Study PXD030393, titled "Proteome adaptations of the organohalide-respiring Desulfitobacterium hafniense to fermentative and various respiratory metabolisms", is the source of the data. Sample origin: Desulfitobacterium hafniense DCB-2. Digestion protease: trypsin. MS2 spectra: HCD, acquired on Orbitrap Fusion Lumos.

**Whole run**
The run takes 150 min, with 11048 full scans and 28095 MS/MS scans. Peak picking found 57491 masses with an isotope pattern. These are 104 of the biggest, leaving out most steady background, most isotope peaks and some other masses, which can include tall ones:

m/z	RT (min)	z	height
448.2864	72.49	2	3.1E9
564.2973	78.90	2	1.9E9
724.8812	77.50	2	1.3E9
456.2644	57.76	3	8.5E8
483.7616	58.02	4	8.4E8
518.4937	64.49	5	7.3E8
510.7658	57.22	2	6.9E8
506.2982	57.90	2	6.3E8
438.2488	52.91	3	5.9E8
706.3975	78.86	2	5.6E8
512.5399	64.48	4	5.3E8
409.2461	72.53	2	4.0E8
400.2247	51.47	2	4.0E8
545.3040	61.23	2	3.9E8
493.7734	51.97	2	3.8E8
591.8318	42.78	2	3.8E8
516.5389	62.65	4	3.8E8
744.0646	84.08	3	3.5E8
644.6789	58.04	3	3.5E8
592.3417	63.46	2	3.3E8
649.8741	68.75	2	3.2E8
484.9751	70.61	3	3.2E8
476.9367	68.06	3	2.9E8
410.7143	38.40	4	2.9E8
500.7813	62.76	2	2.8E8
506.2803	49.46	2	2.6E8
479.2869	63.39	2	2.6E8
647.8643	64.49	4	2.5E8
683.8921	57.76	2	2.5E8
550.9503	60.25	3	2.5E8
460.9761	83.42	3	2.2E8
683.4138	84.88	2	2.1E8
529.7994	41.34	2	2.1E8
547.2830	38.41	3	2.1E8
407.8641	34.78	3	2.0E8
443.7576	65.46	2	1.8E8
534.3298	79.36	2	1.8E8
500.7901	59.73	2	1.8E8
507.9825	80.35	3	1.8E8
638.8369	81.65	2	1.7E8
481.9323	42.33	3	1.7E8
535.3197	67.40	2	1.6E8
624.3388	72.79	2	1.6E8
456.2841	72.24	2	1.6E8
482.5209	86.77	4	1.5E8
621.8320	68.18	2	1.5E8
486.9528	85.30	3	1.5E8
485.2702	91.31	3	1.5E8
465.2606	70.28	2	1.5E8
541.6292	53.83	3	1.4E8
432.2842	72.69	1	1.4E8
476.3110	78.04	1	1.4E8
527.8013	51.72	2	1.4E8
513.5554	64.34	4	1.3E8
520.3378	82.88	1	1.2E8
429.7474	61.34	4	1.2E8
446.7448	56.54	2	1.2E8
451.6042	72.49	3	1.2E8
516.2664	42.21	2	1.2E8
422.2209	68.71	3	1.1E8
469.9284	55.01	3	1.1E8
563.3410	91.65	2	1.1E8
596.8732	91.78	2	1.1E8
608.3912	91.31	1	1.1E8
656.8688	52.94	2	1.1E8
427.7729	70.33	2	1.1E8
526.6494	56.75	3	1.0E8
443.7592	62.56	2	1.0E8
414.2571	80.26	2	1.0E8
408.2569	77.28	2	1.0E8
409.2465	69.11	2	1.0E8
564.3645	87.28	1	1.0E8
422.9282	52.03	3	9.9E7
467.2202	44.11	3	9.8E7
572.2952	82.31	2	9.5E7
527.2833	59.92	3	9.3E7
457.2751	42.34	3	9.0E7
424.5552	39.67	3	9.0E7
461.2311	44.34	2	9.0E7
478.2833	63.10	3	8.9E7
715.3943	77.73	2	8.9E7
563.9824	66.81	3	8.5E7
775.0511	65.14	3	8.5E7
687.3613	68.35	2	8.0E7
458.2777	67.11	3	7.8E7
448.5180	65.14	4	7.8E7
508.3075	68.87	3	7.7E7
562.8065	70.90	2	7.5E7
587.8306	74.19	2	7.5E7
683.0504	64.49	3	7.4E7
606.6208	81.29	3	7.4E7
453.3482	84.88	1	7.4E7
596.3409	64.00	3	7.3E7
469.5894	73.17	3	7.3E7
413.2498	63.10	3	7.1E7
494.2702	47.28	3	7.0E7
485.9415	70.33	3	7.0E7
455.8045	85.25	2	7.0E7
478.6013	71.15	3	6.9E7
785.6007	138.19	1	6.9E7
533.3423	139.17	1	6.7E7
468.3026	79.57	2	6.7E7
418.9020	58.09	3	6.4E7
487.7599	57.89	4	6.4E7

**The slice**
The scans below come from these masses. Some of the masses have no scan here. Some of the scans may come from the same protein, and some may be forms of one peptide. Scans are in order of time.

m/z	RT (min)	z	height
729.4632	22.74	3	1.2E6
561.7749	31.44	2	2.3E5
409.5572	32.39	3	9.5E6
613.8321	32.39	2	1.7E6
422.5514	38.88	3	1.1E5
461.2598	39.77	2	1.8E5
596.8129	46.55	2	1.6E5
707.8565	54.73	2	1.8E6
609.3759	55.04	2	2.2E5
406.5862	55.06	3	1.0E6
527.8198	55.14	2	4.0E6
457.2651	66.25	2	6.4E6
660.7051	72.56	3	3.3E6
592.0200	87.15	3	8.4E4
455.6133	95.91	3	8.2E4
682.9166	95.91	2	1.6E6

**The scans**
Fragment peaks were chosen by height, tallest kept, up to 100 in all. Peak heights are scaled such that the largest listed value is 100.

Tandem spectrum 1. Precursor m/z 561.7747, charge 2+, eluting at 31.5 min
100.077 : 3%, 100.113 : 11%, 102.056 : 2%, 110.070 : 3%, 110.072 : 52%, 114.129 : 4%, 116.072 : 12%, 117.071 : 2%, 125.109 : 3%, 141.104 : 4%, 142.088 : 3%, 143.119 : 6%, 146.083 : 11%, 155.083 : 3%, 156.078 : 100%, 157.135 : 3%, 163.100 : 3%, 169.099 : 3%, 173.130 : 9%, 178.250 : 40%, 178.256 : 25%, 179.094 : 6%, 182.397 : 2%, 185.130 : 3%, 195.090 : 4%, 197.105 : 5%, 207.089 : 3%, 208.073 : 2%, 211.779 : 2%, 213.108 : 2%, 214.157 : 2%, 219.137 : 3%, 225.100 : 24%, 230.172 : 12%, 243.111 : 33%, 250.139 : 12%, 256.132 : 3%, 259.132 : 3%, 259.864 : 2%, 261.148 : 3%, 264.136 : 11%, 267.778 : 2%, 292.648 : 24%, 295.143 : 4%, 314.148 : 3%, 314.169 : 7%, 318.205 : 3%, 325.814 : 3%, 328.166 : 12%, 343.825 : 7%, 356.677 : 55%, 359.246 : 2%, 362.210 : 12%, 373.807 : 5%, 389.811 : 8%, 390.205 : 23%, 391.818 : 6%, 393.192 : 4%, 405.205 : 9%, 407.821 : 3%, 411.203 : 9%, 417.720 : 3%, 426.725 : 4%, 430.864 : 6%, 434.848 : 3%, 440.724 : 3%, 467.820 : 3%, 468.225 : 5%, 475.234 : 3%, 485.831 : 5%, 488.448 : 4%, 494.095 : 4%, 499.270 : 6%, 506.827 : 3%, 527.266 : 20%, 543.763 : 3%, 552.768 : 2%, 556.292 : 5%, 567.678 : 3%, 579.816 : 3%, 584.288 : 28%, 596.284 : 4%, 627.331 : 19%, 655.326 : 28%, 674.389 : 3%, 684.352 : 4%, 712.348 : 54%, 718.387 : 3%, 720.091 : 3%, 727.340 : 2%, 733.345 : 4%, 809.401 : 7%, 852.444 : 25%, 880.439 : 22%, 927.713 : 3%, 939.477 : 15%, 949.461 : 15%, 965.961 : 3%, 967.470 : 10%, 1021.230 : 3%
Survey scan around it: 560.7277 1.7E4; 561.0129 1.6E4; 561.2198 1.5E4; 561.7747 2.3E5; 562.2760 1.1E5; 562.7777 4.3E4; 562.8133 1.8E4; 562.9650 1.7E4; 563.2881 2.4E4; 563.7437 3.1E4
Candidate: [+229.1629]-C[+57.0215]HGAGPASH
Confidence in the match: 0.99
Alternative assignments: none
Protein: Catalase-peroxidase (katG, Q24YU1)
Matched peaks: immonium H = 110.072, internal PA-CO = 141.104, internal GP = 155.083, y1 = 156.078, internal PA = 169.099, internal HG = 195.090, y2-H2O = 225.100, whole tag = 230.172, y2 = 243.111, internal PAS = 256.132, y3 = 314.148, b4²⁺ = 328.166, b5²⁺ = 356.677, a1 = 362.210, b1 = 390.205, y4-H2O = 393.192, b6²⁺ = 405.205, y4 = 411.203, b7²⁺ = 440.724, y5 = 468.225, b8-H2O²⁺ = 475.234, a2 = 499.270, b2 = 527.266, p-H2O²⁺ = 552.768, a3 = 556.292, b3 = 584.288, y7 = 596.284, a4 = 627.331, b4 = 655.326, a5 = 684.352, b5 = 712.348, y8 = 733.345, b6 = 809.401, a7 = 852.444, b7 = 880.439, a8 = 939.477, b8-H2O = 949.461, b8 = 967.470

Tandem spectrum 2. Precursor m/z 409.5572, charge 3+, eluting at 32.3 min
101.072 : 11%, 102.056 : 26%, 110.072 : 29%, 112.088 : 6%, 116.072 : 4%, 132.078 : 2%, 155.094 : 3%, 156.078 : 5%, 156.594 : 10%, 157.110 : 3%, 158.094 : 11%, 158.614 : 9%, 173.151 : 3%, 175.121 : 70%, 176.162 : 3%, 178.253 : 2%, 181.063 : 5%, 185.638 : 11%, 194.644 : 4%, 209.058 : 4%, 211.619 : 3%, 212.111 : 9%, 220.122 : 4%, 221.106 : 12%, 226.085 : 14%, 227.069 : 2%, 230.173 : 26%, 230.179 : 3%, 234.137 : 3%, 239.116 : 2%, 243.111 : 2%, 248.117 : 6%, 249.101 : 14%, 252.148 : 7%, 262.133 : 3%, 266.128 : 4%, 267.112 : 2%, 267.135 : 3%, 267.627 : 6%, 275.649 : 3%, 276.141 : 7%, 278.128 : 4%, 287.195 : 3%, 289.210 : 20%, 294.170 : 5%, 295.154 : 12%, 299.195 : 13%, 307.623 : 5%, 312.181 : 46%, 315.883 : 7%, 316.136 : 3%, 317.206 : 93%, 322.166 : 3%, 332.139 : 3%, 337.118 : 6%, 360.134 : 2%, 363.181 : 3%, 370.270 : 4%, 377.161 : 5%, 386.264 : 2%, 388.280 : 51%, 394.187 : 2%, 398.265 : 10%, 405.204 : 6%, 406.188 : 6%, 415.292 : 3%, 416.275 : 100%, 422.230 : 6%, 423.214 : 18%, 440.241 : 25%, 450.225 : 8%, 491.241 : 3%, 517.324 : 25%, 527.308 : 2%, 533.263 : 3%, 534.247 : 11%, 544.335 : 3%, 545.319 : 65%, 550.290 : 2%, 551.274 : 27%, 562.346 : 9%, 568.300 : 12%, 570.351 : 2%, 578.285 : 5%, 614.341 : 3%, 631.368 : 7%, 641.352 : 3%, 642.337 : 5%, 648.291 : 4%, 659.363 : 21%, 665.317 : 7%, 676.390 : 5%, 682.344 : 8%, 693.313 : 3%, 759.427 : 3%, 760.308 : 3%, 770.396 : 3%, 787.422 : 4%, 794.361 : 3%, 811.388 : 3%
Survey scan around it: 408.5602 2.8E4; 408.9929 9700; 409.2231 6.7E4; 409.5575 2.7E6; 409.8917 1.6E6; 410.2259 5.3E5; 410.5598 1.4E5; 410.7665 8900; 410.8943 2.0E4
Candidate: [+229.1629]-SVENQQHR
Confidence in the match: 0.99
Alternative assignments: none
Protein: Phospho-2-dehydro-3-deoxyheptonate aldolase (Dhaf_2517, B8FUD1)
Matched peaks: immonium Q = 101.072, immonium E = 102.056, immonium H = 110.072, immonium R-NH3 = 112.088, y2²⁺ = 156.594, y1-H2O = 157.110, y1-NH3 = 158.094, y1 = 175.121, y3-NH3²⁺ = 212.111, whole tag = 230.173, internal NQ = 243.111, internal QH = 266.128, y4-NH3²⁺ = 276.141, a1 = 289.210, y2-H2O = 294.170, y2-NH3 = 295.154, y2 = 312.181, b1 = 317.206, a2 = 388.280, internal QQH = 394.187, b2-H2O = 398.265, b2 = 416.275, y3-H2O = 422.230, y3-NH3 = 423.214, y3 = 440.241, a3 = 517.324, b3-H2O = 527.308, b3 = 545.319, y4-H2O = 550.290, y4-NH3 = 551.274, y4 = 568.300, a4 = 631.368, b4-H2O = 641.352, b4-NH3 = 642.337, b4 = 659.363, y5-NH3 = 665.317, y5 = 682.344, a5 = 759.427, b5-NH3 = 770.396, b5 = 787.422, y6-NH3 = 794.361, y6 = 811.388

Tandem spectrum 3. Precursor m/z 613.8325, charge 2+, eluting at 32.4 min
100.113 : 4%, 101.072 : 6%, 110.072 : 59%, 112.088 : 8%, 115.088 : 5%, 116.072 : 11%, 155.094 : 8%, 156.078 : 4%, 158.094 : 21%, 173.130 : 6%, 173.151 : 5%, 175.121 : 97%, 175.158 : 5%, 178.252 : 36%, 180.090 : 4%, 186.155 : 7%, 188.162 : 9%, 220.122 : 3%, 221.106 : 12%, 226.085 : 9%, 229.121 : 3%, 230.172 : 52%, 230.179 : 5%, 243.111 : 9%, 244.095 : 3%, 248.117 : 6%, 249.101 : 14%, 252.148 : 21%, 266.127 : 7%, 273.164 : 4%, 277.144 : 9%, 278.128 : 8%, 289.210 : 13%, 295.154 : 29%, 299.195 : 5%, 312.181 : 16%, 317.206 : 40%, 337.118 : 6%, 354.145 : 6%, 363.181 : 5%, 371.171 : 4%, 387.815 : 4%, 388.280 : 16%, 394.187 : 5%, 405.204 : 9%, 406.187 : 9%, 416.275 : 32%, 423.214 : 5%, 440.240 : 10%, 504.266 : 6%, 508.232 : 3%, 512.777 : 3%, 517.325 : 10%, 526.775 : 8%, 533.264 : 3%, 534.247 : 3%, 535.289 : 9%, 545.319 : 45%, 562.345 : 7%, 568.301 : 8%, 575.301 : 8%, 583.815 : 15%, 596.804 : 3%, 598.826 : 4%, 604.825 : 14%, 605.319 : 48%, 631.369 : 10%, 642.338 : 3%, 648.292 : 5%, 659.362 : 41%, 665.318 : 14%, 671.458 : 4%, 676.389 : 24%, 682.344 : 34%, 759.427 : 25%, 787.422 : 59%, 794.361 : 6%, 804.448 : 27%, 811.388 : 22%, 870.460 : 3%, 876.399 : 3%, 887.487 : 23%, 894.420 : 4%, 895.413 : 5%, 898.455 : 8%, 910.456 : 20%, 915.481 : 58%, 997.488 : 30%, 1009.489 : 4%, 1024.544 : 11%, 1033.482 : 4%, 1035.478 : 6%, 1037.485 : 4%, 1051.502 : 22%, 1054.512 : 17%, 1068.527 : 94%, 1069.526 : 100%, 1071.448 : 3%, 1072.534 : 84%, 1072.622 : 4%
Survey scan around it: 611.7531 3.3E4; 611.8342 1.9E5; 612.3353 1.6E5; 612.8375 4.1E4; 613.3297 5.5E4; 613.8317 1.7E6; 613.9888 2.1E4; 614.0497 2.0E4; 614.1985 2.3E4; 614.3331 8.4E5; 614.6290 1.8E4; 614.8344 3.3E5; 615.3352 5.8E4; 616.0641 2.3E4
The same neutral mass as scan 2, at another charge and at about the same time. Shared peaks include that scan's b4, b5, y1, y2, y3, y4, y5 and y6.
Candidate: [+229.1629]-SVENQQHR
Confidence in the match: 0.99
Alternative assignments: none
Protein: Phospho-2-dehydro-3-deoxyheptonate aldolase (Dhaf_2517, B8FUD1)
Matched peaks: immonium Q = 101.072, immonium H = 110.072, immonium R-NH3 = 112.088, y1-NH3 = 158.094, y1 = 175.121, internal EN-H2O = 226.085, internal VE = 229.121, whole tag = 230.172, internal NQ = 243.111, internal EN = 244.095, internal QH = 266.127, a1 = 289.210, y2-NH3 = 295.154, y2 = 312.181, b1 = 317.206, internal NQQ = 371.171, a2 = 388.280, internal QQH = 394.187, b2 = 416.275, y3-NH3 = 423.214, y3 = 440.240, internal NQQH = 508.232, a3 = 517.325, b7²⁺ = 526.775, b3 = 545.319, y4 = 568.301, p-H2O²⁺ = 604.825, p-NH3²⁺ = 605.319, a4 = 631.369, b4-NH3 = 642.338, b4 = 659.362, y5-NH3 = 665.318, y5 = 682.344, a5 = 759.427, b5 = 787.422, y6-NH3 = 794.361, y6 = 811.388, a6 = 887.487, b6-NH3 = 898.455, y7 = 910.456, b6 = 915.481

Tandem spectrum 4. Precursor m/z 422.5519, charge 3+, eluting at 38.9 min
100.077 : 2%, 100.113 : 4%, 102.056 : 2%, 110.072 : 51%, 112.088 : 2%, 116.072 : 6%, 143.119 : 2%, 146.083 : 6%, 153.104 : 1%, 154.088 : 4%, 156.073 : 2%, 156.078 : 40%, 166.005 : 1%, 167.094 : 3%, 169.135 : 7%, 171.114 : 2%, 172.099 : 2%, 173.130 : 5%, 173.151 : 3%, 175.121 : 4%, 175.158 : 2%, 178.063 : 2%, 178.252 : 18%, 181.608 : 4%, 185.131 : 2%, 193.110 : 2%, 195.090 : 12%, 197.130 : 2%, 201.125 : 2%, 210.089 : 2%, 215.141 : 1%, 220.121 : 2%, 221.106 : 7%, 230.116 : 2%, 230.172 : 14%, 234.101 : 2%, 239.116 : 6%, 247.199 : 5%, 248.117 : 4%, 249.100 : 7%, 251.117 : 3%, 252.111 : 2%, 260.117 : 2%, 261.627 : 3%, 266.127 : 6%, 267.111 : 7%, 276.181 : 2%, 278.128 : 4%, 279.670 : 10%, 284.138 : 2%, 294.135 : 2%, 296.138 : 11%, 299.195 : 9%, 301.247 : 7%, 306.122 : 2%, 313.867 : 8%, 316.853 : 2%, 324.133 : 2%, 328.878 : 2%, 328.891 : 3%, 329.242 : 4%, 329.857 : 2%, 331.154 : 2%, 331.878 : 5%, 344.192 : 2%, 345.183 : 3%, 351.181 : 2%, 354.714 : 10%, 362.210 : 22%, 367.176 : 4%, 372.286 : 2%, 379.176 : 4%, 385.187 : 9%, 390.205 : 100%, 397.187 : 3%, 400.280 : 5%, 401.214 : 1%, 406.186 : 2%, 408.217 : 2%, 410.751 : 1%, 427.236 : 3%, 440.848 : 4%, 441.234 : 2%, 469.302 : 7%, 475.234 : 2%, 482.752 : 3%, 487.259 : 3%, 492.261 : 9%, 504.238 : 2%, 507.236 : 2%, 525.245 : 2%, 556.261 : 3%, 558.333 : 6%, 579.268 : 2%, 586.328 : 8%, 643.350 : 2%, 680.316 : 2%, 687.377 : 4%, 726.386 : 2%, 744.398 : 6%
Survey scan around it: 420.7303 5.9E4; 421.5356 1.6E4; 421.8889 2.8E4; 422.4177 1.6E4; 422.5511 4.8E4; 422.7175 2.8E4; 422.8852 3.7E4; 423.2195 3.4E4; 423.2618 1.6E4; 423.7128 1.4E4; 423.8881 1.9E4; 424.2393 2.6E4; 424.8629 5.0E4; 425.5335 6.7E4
Candidate: [+229.1629]-C[+57.0215]PVTGHTQH
Confidence in the match: 0.99
Alternative assignments: none
Protein: Catalase-peroxidase (katG, Q24YU1)
Matched peaks: immonium H = 110.072, y1 = 156.078, internal GH-CO = 167.094, internal PV-CO = 169.135, internal VT-CO = 173.130, internal GH = 195.090, internal PV = 197.130, internal VT = 201.125, internal HT-H2O = 221.106, internal TQ = 230.116, whole tag = 230.172, internal HT = 239.116, y4²⁺ = 261.627, y2-H2O = 266.127, y2-NH3 = 267.111, internal TGH-H2O = 278.128, y2 = 284.138, internal TGH = 296.138, a1 = 362.210, y3-H2O = 367.176, y3 = 385.187, b1 = 390.205, internal TGHT = 397.187, b6²⁺ = 441.234, b7-H2O²⁺ = 482.752, b2 = 487.259, internal PVTGH = 492.261, y4-H2O = 504.238, a3 = 558.333, y5 = 579.268, b3 = 586.328, y6 = 680.316, b4 = 687.377, b5-H2O = 726.386, b5 = 744.398

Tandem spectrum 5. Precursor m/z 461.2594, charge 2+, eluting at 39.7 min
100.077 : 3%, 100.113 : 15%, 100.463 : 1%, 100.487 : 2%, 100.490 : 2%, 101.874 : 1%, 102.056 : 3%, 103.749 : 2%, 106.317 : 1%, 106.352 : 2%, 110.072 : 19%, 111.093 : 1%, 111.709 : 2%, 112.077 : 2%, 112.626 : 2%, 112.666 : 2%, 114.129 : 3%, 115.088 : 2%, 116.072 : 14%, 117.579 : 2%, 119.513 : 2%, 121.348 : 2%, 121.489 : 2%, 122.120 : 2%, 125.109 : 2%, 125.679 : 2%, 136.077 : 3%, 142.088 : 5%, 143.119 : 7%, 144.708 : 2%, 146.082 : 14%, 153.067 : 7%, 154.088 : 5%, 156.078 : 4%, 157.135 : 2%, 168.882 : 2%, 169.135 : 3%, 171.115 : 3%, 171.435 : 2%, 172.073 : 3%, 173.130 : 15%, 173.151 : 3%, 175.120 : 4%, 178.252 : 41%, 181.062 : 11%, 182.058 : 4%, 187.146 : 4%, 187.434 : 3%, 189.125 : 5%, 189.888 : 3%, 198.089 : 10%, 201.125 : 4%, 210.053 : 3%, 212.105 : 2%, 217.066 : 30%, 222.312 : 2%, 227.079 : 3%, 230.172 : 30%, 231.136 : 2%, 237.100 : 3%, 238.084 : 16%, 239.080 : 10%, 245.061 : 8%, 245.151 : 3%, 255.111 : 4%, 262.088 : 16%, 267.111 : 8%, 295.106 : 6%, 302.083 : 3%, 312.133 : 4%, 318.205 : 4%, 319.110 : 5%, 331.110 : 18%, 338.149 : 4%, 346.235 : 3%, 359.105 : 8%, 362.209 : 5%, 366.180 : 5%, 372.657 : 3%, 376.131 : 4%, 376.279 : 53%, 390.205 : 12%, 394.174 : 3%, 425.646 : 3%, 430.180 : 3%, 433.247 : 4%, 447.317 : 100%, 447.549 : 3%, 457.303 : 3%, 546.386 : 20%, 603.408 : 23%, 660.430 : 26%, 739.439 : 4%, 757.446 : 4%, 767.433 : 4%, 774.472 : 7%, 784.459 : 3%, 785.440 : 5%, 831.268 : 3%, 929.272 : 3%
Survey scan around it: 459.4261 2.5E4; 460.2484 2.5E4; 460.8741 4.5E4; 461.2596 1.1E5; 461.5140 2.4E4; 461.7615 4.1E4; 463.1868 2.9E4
Candidate: M[+15.9949]NGGVAK[+229.1629]
Confidence in the match: 0.99
Alternative assignments: none
Protein: Formate--tetrahydrofolate ligase 1 (fhs1, Q251P8)
Matched peaks: b2-CH4SO = 198.089, whole tag = 230.172, b2-NH3 = 245.061, b3-CH4SO = 255.111, b2 = 262.088, b3-NH3 = 302.083, b4-CH4SO = 312.133, b3 = 319.110, b4-NH3 = 359.105, b4 = 376.131, y1 = 376.279, y2 = 447.317, y3 = 546.386, y4 = 603.408, y5 = 660.430, y6-NH3 = 757.446, y6 = 774.472

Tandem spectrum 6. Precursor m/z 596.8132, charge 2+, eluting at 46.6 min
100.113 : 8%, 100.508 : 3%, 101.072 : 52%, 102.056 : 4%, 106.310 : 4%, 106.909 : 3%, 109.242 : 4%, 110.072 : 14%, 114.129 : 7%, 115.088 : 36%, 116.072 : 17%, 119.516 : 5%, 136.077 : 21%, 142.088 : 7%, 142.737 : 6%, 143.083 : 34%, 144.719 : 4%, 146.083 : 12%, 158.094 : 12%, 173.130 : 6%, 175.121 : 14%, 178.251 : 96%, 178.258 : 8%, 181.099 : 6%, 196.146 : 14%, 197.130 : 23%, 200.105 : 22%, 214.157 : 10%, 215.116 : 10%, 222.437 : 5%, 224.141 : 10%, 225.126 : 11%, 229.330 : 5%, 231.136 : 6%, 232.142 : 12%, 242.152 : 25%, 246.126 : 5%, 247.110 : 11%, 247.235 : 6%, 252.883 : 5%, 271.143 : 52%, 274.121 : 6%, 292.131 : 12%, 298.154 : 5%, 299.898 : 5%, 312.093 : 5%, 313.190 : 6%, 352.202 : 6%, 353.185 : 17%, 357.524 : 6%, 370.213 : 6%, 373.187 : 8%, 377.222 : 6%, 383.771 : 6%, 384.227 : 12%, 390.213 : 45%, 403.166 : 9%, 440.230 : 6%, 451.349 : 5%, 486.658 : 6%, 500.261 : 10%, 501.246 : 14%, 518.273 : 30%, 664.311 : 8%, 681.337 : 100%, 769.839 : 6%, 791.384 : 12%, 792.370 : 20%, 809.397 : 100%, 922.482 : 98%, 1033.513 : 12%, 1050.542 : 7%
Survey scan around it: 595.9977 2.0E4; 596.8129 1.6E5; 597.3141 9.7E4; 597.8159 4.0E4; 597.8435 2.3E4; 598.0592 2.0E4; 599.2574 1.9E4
Candidate: AAQLQYQGTGR
Confidence in the match: 0.99
Alternative assignments: none
Protein: Small ribosomal subunit protein uS9 (rpsI, B8FW05)
Matched peaks: immonium Q = 101.072, a2 = 115.088, immonium Y = 136.077, b2 = 143.083, y1-NH3 = 158.094, y1 = 175.121, internal AQ = 200.105, internal QL-CO = 214.157, y2-NH3 = 215.116, y2 = 232.142, internal QL = 242.152, b3 = 271.143, internal QY = 292.131, internal AQL = 313.190, internal QLQ = 370.213, y4-NH3 = 373.187, b4 = 384.227, y4 = 390.213, y5-H2O = 500.261, y5-NH3 = 501.246, y5 = 518.273, y6-NH3 = 664.311, y6 = 681.337, y7-H2O = 791.384, y7-NH3 = 792.370, y7 = 809.397, y8 = 922.482, y9-NH3 = 1033.513, y9 = 1050.542

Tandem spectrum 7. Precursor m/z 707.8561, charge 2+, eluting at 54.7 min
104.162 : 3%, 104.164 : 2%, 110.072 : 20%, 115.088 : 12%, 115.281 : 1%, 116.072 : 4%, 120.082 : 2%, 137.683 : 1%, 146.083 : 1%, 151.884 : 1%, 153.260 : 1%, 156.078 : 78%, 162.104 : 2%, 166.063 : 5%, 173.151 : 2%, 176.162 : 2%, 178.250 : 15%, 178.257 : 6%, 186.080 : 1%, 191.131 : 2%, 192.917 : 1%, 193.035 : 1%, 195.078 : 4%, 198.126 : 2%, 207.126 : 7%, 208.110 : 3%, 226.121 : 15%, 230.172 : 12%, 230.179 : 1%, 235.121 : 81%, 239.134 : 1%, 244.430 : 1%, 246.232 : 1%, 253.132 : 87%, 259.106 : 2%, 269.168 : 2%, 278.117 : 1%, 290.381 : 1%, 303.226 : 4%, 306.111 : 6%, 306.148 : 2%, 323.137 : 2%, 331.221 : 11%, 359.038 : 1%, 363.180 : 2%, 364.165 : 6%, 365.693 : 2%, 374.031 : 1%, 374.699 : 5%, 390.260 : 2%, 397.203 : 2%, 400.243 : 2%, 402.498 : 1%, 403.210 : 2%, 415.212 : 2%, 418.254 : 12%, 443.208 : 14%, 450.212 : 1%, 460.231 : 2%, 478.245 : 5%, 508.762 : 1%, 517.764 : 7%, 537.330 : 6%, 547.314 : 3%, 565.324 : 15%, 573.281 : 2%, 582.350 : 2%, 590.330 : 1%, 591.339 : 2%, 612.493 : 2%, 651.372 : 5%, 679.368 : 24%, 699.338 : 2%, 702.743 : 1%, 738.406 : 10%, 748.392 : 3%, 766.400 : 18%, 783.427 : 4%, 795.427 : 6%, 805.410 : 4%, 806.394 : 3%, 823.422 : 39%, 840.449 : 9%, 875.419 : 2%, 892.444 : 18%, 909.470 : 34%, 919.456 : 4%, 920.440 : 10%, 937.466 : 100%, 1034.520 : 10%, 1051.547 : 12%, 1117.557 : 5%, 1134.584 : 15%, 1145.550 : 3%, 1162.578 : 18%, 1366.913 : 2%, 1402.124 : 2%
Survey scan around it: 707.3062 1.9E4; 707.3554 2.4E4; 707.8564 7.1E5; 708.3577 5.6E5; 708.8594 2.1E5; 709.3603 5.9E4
Candidate: [+229.1629]-TSFNSGNPQPH
Confidence in the match: 0.99
Alternative assignments: none
Protein: Oligoendopeptidase, M3 family (Dhaf_2943, B8FYP3)
Matched peaks: immonium H = 110.072, immonium F = 120.082, y1 = 156.078, internal PQ-CO = 198.126, internal PQ = 226.121, whole tag = 230.172, y2-H2O = 235.121, y2 = 253.132, internal NSG = 259.106, a1 = 303.226, b1 = 331.221, y3-H2O = 363.180, y3-NH3 = 364.165, a2 = 390.260, b2-H2O = 400.243, b2 = 418.254, y4 = 478.245, a3 = 537.330, b3-H2O = 547.314, b3 = 565.324, a4 = 651.372, b4 = 679.368, p-NH3²⁺ = 699.338, a5 = 738.406, b5-H2O = 748.392, b5 = 766.400, a6 = 795.427, b6-H2O = 805.410, b6-NH3 = 806.394, b6 = 823.422, a7 = 909.470, b7-H2O = 919.456, b7-NH3 = 920.440, b7 = 937.466, b8 = 1034.520, a9 = 1134.584, b9-NH3 = 1145.550, b9 = 1162.578

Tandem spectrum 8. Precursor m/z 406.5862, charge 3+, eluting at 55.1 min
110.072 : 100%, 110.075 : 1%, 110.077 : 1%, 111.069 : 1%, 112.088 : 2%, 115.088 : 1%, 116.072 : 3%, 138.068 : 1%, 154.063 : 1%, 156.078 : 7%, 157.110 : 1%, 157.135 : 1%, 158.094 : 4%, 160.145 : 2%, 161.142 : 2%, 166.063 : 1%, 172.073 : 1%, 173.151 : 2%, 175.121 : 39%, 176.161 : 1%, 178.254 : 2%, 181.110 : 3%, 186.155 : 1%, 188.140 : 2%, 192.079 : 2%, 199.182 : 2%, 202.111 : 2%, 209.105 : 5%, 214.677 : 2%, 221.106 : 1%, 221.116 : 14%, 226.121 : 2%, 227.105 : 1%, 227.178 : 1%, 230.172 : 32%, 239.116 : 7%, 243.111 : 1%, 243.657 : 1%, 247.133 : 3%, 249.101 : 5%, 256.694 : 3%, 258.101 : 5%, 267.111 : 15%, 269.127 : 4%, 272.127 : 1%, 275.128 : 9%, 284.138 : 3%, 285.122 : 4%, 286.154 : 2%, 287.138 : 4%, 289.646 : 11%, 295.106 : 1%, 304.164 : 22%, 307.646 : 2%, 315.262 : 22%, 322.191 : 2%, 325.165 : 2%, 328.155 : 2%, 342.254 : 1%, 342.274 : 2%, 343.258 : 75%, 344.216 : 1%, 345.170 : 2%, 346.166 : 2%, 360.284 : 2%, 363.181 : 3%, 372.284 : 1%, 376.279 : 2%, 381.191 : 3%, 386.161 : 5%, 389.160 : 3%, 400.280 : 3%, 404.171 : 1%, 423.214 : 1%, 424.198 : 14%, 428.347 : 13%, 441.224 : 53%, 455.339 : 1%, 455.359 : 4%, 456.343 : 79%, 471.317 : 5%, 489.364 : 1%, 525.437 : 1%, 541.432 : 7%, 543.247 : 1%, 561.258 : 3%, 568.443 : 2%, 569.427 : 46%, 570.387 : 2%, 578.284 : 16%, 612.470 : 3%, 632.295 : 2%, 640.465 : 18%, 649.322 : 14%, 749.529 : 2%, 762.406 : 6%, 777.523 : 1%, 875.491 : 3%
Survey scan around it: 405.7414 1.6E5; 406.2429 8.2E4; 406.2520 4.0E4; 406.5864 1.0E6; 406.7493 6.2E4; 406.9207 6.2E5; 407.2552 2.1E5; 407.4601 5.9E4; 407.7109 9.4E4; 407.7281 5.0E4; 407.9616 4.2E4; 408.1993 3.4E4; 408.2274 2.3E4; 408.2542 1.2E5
Candidate: [+229.1629]-LILAHHER
Confidence in the match: 0.99
Alternative assignments: none
Protein: Metal dependent phosphohydrolase (Dhaf_4105, B8FTM2)
Matched peaks: immonium H = 110.072, immonium R-NH3 = 112.088, y1-H2O = 157.110, y1-NH3 = 158.094, y1 = 175.121, internal AH-CO = 181.110, internal IL-CO = 199.182, internal AH = 209.105, y3²⁺ = 221.116, internal IL = 227.178, whole tag = 230.172, internal HE-CO = 239.116, internal HH-CO = 247.133, internal HE-H2O = 249.101, internal HE = 267.111, internal HH = 275.128, y2-H2O = 286.154, y2-NH3 = 287.138, y4²⁺ = 289.646, y2 = 304.164, a1 = 315.262, internal LAH = 322.191, y5²⁺ = 325.165, b1 = 343.258, internal AHH = 346.166, internal HHE-H2O = 386.161, internal HHE = 404.171, y3-H2O = 423.214, y3-NH3 = 424.198, a2 = 428.347, y3 = 441.224, b2 = 456.343, a3 = 541.432, y4-NH3 = 561.258, b3 = 569.427, y4 = 578.284, a4 = 612.470, y5-NH3 = 632.295, b4 = 640.465, y5 = 649.322, a5 = 749.529, y6 = 762.406, b5 = 777.523, y7 = 875.491

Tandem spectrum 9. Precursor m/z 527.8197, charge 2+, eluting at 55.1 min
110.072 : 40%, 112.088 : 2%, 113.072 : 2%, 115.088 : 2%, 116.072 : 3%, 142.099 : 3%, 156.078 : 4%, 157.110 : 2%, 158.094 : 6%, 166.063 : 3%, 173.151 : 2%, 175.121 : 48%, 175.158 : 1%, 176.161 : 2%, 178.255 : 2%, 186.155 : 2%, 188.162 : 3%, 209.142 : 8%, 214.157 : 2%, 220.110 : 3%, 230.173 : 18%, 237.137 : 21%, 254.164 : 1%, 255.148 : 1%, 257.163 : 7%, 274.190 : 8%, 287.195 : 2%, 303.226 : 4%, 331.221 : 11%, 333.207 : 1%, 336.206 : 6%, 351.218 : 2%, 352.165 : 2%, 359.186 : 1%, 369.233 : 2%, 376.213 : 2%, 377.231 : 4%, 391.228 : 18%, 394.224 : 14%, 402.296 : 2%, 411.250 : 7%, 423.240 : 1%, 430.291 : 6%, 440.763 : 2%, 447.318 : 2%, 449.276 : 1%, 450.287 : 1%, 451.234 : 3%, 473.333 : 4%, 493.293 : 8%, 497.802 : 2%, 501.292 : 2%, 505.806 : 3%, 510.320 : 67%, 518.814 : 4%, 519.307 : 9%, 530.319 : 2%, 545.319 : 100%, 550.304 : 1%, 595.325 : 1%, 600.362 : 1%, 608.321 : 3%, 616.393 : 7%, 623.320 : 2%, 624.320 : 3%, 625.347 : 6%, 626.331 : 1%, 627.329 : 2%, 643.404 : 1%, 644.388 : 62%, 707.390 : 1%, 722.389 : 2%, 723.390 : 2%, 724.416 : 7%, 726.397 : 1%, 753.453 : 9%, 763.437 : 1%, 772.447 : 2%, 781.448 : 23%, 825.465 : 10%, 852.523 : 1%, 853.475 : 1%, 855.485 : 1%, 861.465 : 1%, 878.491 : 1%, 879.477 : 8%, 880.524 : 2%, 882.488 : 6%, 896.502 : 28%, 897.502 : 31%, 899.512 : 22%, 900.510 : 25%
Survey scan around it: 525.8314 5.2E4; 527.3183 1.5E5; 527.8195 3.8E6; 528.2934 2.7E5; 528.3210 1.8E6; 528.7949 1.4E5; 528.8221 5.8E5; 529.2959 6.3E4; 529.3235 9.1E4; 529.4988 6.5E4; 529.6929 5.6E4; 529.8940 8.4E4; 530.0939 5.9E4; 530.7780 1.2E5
Candidate: [+229.1629]-TVDVHVR
Confidence in the match: 0.99
Alternative assignments: none
Protein: Stage 0 sporulation protein A homolog (Dhaf_4050, B8FT44)
Matched peaks: immonium H = 110.072, immonium R-NH3 = 112.088, y1-H2O = 157.110, y1-NH3 = 158.094, y1 = 175.121, internal VH-CO = 209.142, whole tag = 230.173, internal VH = 237.137, y2-NH3 = 257.163, y2 = 274.190, a1 = 303.226, b1 = 331.221, internal VHV = 336.206, internal DVH = 352.165, b5²⁺ = 391.228, y3-NH3 = 394.224, a2 = 402.296, y3 = 411.250, b2 = 430.291, b6²⁺ = 440.763, internal VDVH = 451.234, y4-NH3 = 493.293, y4 = 510.320, p-H2O²⁺ = 518.814, p-NH3²⁺ = 519.307, b3 = 545.319, y5-NH3 = 608.321, a4 = 616.393, y5 = 625.347, b4 = 644.388, y6-NH3 = 707.390, y6 = 724.416, a5 = 753.453, b5-H2O = 763.437, b5 = 781.448, a6 = 852.523, b6 = 880.524

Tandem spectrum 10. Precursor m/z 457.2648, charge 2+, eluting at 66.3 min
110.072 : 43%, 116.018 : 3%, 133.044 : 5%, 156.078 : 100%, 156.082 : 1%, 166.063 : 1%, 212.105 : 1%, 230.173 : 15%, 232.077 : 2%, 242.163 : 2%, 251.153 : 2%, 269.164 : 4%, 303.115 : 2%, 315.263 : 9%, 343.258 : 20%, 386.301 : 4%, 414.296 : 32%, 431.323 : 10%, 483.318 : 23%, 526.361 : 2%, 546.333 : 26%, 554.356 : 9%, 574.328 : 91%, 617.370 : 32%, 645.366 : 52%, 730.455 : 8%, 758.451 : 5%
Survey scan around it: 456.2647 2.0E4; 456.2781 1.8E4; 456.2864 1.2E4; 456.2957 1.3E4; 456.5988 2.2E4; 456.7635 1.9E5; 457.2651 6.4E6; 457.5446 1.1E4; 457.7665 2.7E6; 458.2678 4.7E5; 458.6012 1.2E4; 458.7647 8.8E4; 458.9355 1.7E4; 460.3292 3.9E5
Candidate: no confident match

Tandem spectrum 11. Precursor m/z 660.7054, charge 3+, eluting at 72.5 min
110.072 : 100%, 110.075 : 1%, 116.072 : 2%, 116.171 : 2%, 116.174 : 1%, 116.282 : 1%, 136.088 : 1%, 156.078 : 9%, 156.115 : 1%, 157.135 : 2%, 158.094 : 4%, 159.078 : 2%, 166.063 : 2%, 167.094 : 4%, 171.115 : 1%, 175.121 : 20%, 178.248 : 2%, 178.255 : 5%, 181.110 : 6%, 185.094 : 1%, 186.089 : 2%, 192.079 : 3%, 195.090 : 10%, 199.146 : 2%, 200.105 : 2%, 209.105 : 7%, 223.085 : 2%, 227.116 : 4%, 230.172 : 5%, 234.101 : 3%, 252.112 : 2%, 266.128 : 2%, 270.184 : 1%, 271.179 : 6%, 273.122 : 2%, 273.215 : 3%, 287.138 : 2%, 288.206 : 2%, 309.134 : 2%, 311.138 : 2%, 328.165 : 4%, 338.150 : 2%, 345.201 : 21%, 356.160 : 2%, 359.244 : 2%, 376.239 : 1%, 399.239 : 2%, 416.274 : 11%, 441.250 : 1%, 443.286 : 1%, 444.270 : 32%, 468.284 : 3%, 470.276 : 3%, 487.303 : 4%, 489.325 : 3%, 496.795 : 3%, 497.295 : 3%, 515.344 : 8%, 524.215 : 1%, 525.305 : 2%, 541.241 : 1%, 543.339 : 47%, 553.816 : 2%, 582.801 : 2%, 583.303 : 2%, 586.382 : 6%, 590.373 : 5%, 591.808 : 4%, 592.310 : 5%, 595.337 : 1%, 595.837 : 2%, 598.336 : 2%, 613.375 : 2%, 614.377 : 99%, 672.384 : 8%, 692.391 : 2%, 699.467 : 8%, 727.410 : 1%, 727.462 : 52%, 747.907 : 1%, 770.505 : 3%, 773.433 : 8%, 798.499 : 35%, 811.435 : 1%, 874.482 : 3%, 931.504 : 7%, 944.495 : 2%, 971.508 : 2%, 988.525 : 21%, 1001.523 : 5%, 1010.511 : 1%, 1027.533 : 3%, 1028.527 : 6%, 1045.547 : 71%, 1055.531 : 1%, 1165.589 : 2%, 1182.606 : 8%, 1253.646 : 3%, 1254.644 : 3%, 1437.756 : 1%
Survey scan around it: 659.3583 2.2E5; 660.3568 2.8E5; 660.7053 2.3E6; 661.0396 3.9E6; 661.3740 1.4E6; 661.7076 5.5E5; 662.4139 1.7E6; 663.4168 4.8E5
Candidate: [+229.1629]-DVVALAHGGGTTGQAGALR
Confidence in the match: 0.99
Alternative assignments: none
Protein: Small ribosomal subunit protein uS9 (rpsI, B8FW05)
Matched peaks: immonium H = 110.072, y1-NH3 = 158.094, internal GT = 159.078, internal HG-CO = 167.094, internal VA = 171.115, y1 = 175.121, internal AH-CO = 181.110, internal GQ = 186.089, internal HG = 195.090, internal VV = 199.146, internal QA = 200.105, internal AH = 209.105, whole tag = 230.172, internal HGG = 252.112, internal AHG = 266.128, internal VVA = 270.184, y2-NH3 = 271.179, internal GGGT = 273.122, internal TGQ = 287.138, y2 = 288.206, internal HGGG = 309.134, internal QAGA = 328.165, b1 = 345.201, y3 = 359.244, y4-NH3 = 399.239, a2 = 416.274, b2 = 444.270, b7²⁺ = 468.284, y5-NH3 = 470.276, y5 = 487.303, b8²⁺ = 496.795, b8²⁺ M+1 = 497.295, a3 = 515.344, b9²⁺ = 525.305, b3 = 543.339, b10²⁺ = 553.816, y13-H2O²⁺ = 582.801, y13-H2O²⁺ M+1 = 583.303, a4 = 586.382, y13²⁺ = 591.808, y13²⁺ M+1 = 592.310, b11-H2O²⁺ = 595.337, b11-H2O²⁺ M+1 = 595.837, y6-NH3 = 598.336, b4 = 614.377, y7 = 672.384, a5 = 699.467, b5 = 727.462, a6 = 770.505, y8 = 773.433, b6 = 798.499, b16²⁺ = 811.435, y9 = 874.482, y10 = 931.504, y11-NH3 = 971.508, y11 = 988.525, y12-H2O = 1027.533, y12-NH3 = 1028.527, y12 = 1045.547, y13-NH3 = 1165.589, y13 = 1182.606, y14 = 1253.646, y14 M+1 = 1254.644, y16 = 1437.756

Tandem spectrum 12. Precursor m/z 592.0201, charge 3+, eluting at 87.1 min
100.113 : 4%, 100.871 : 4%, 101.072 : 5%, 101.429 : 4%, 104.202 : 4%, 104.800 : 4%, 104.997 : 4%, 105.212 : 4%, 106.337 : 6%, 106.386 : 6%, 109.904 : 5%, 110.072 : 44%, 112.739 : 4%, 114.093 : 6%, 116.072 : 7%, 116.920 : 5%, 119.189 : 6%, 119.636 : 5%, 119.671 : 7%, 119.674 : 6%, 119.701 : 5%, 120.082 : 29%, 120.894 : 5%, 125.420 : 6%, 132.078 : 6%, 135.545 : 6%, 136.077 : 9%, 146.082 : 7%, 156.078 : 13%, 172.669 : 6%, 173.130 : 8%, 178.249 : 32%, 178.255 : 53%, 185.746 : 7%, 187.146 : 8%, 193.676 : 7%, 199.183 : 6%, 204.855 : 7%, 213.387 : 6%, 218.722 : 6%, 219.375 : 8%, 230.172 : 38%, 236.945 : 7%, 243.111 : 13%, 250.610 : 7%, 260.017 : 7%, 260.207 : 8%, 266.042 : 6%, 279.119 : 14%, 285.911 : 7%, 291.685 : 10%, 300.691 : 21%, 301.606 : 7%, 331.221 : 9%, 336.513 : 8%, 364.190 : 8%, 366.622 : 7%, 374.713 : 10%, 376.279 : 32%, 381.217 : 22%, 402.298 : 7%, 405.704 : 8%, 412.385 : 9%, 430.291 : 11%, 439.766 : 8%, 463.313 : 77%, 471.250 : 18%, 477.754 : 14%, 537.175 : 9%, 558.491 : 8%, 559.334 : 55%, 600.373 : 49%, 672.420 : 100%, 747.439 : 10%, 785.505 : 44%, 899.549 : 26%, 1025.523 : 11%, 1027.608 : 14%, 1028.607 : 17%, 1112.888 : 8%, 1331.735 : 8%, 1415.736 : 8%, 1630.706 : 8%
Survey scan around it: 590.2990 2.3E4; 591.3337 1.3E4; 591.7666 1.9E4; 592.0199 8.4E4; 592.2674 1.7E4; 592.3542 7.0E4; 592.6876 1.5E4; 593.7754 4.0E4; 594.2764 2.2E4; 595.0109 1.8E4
Candidate: [+229.1629]-TVELLNQFHSK[+229.1629]
Confidence in the match: 0.99
Alternative assignments: none
Protein: Chain A, iron Centre cytochrome c protein (Dhaf_3269, B8G2D7)
Matched peaks: immonium Q = 101.072, immonium H = 110.072, immonium F = 120.082, whole tag = 230.172, internal NQ = 243.111, y3-H2O²⁺ = 291.685, y3²⁺ = 300.691, b1 = 331.221, y1 = 376.279, a2 = 402.298, b2 = 430.291, y2 = 463.313, b3 = 559.334, y3 = 600.373, b4 = 672.420, y4 = 747.439, b5 = 785.505, b6 = 899.549, b7 = 1027.608, b7 M+1 = 1028.607

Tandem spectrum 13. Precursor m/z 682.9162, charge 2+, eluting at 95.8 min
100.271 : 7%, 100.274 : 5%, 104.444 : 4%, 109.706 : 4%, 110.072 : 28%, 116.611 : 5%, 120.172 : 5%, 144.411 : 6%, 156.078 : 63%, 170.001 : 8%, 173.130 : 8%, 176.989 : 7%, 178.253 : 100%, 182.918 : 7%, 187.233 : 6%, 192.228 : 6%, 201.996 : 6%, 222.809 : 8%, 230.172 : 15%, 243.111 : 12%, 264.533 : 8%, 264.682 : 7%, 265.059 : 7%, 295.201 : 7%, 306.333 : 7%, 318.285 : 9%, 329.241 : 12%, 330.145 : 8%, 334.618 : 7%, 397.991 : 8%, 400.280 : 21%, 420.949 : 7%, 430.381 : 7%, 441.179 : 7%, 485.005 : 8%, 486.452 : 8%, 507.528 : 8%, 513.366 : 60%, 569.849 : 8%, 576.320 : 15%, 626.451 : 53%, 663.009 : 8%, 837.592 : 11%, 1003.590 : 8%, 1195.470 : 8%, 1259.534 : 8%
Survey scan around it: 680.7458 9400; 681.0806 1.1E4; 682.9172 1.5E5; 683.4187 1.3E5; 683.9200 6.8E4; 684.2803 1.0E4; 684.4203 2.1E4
Candidate: [+229.1629]-VALIPIAQSSH
Confidence in the match: 0.99
Alternative assignments: none
Protein: SAF domain protein (Dhaf_3274, B8G2E2)
Matched peaks: immonium H = 110.072, y1 = 156.078, whole tag = 230.172, y2 = 243.111, b1 = 329.241, y3 = 330.145, b2 = 400.280, y4-NH3 = 441.179, b3 = 513.366, b4 = 626.451

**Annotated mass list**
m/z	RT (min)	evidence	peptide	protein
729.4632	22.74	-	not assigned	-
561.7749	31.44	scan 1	[+229.1629]-C[+57.0215]HGAGPASH	katG
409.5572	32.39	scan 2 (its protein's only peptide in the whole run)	[+229.1629]-SVENQQHR	Phospho-2-dehydro-3-deoxyheptonate aldolase (B8FUD1) (rests on one peptide)
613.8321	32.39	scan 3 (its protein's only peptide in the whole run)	[+229.1629]-SVENQQHR	Phospho-2-dehydro-3-deoxyheptonate aldolase (B8FUD1) (rests on one peptide)
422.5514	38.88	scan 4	[+229.1629]-C[+57.0215]PVTGHTQH	katG
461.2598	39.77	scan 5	M[+15.9949]NGGVAK[+229.1629]	fhs1
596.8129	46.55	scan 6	AAQLQYQGTGR	rpsI
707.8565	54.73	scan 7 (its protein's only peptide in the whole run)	[+229.1629]-TSFNSGNPQPH	Oligoendopeptidase, M3 family (B8FYP3) (rests on one peptide)
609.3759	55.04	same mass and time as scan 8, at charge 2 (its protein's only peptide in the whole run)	[+229.1629]-LILAHHER	Metal dependent phosphohydrolase (B8FTM2) (rests on one peptide)
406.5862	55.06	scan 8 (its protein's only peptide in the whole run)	[+229.1629]-LILAHHER	Metal dependent phosphohydrolase (B8FTM2) (rests on one peptide)
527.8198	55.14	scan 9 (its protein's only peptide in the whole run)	[+229.1629]-TVDVHVR	Stage 0 sporulation protein A homolog (B8FT44) (rests on one peptide)
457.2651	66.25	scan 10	not assigned	-
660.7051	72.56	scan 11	[+229.1629]-DVVALAHGGGTTGQAGALR	rpsI
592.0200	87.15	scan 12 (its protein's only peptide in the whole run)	[+229.1629]-TVELLNQFHSK[+229.1629]	Chain A, iron Centre cytochrome c protein (B8G2D7) (rests on one peptide)
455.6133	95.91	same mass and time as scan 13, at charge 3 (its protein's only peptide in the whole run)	[+229.1629]-VALIPIAQSSH	SAF domain protein (B8G2E2) (rests on one peptide)
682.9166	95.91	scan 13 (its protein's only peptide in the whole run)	[+229.1629]-VALIPIAQSSH	SAF domain protein (B8G2E2) (rests on one peptide)

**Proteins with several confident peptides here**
- Scans 1 and 4: 2 peptides of Catalase-peroxidase (katG, Q24YU1). These scans cover residues 6-14 and 264-272 of its 730 residues.
- Scans 6 and 11: 2 peptides of Small ribosomal subunit protein uS9 (rpsI, B8FW05). These scans cover residues 2-12 and 63-81 of its 131 residues.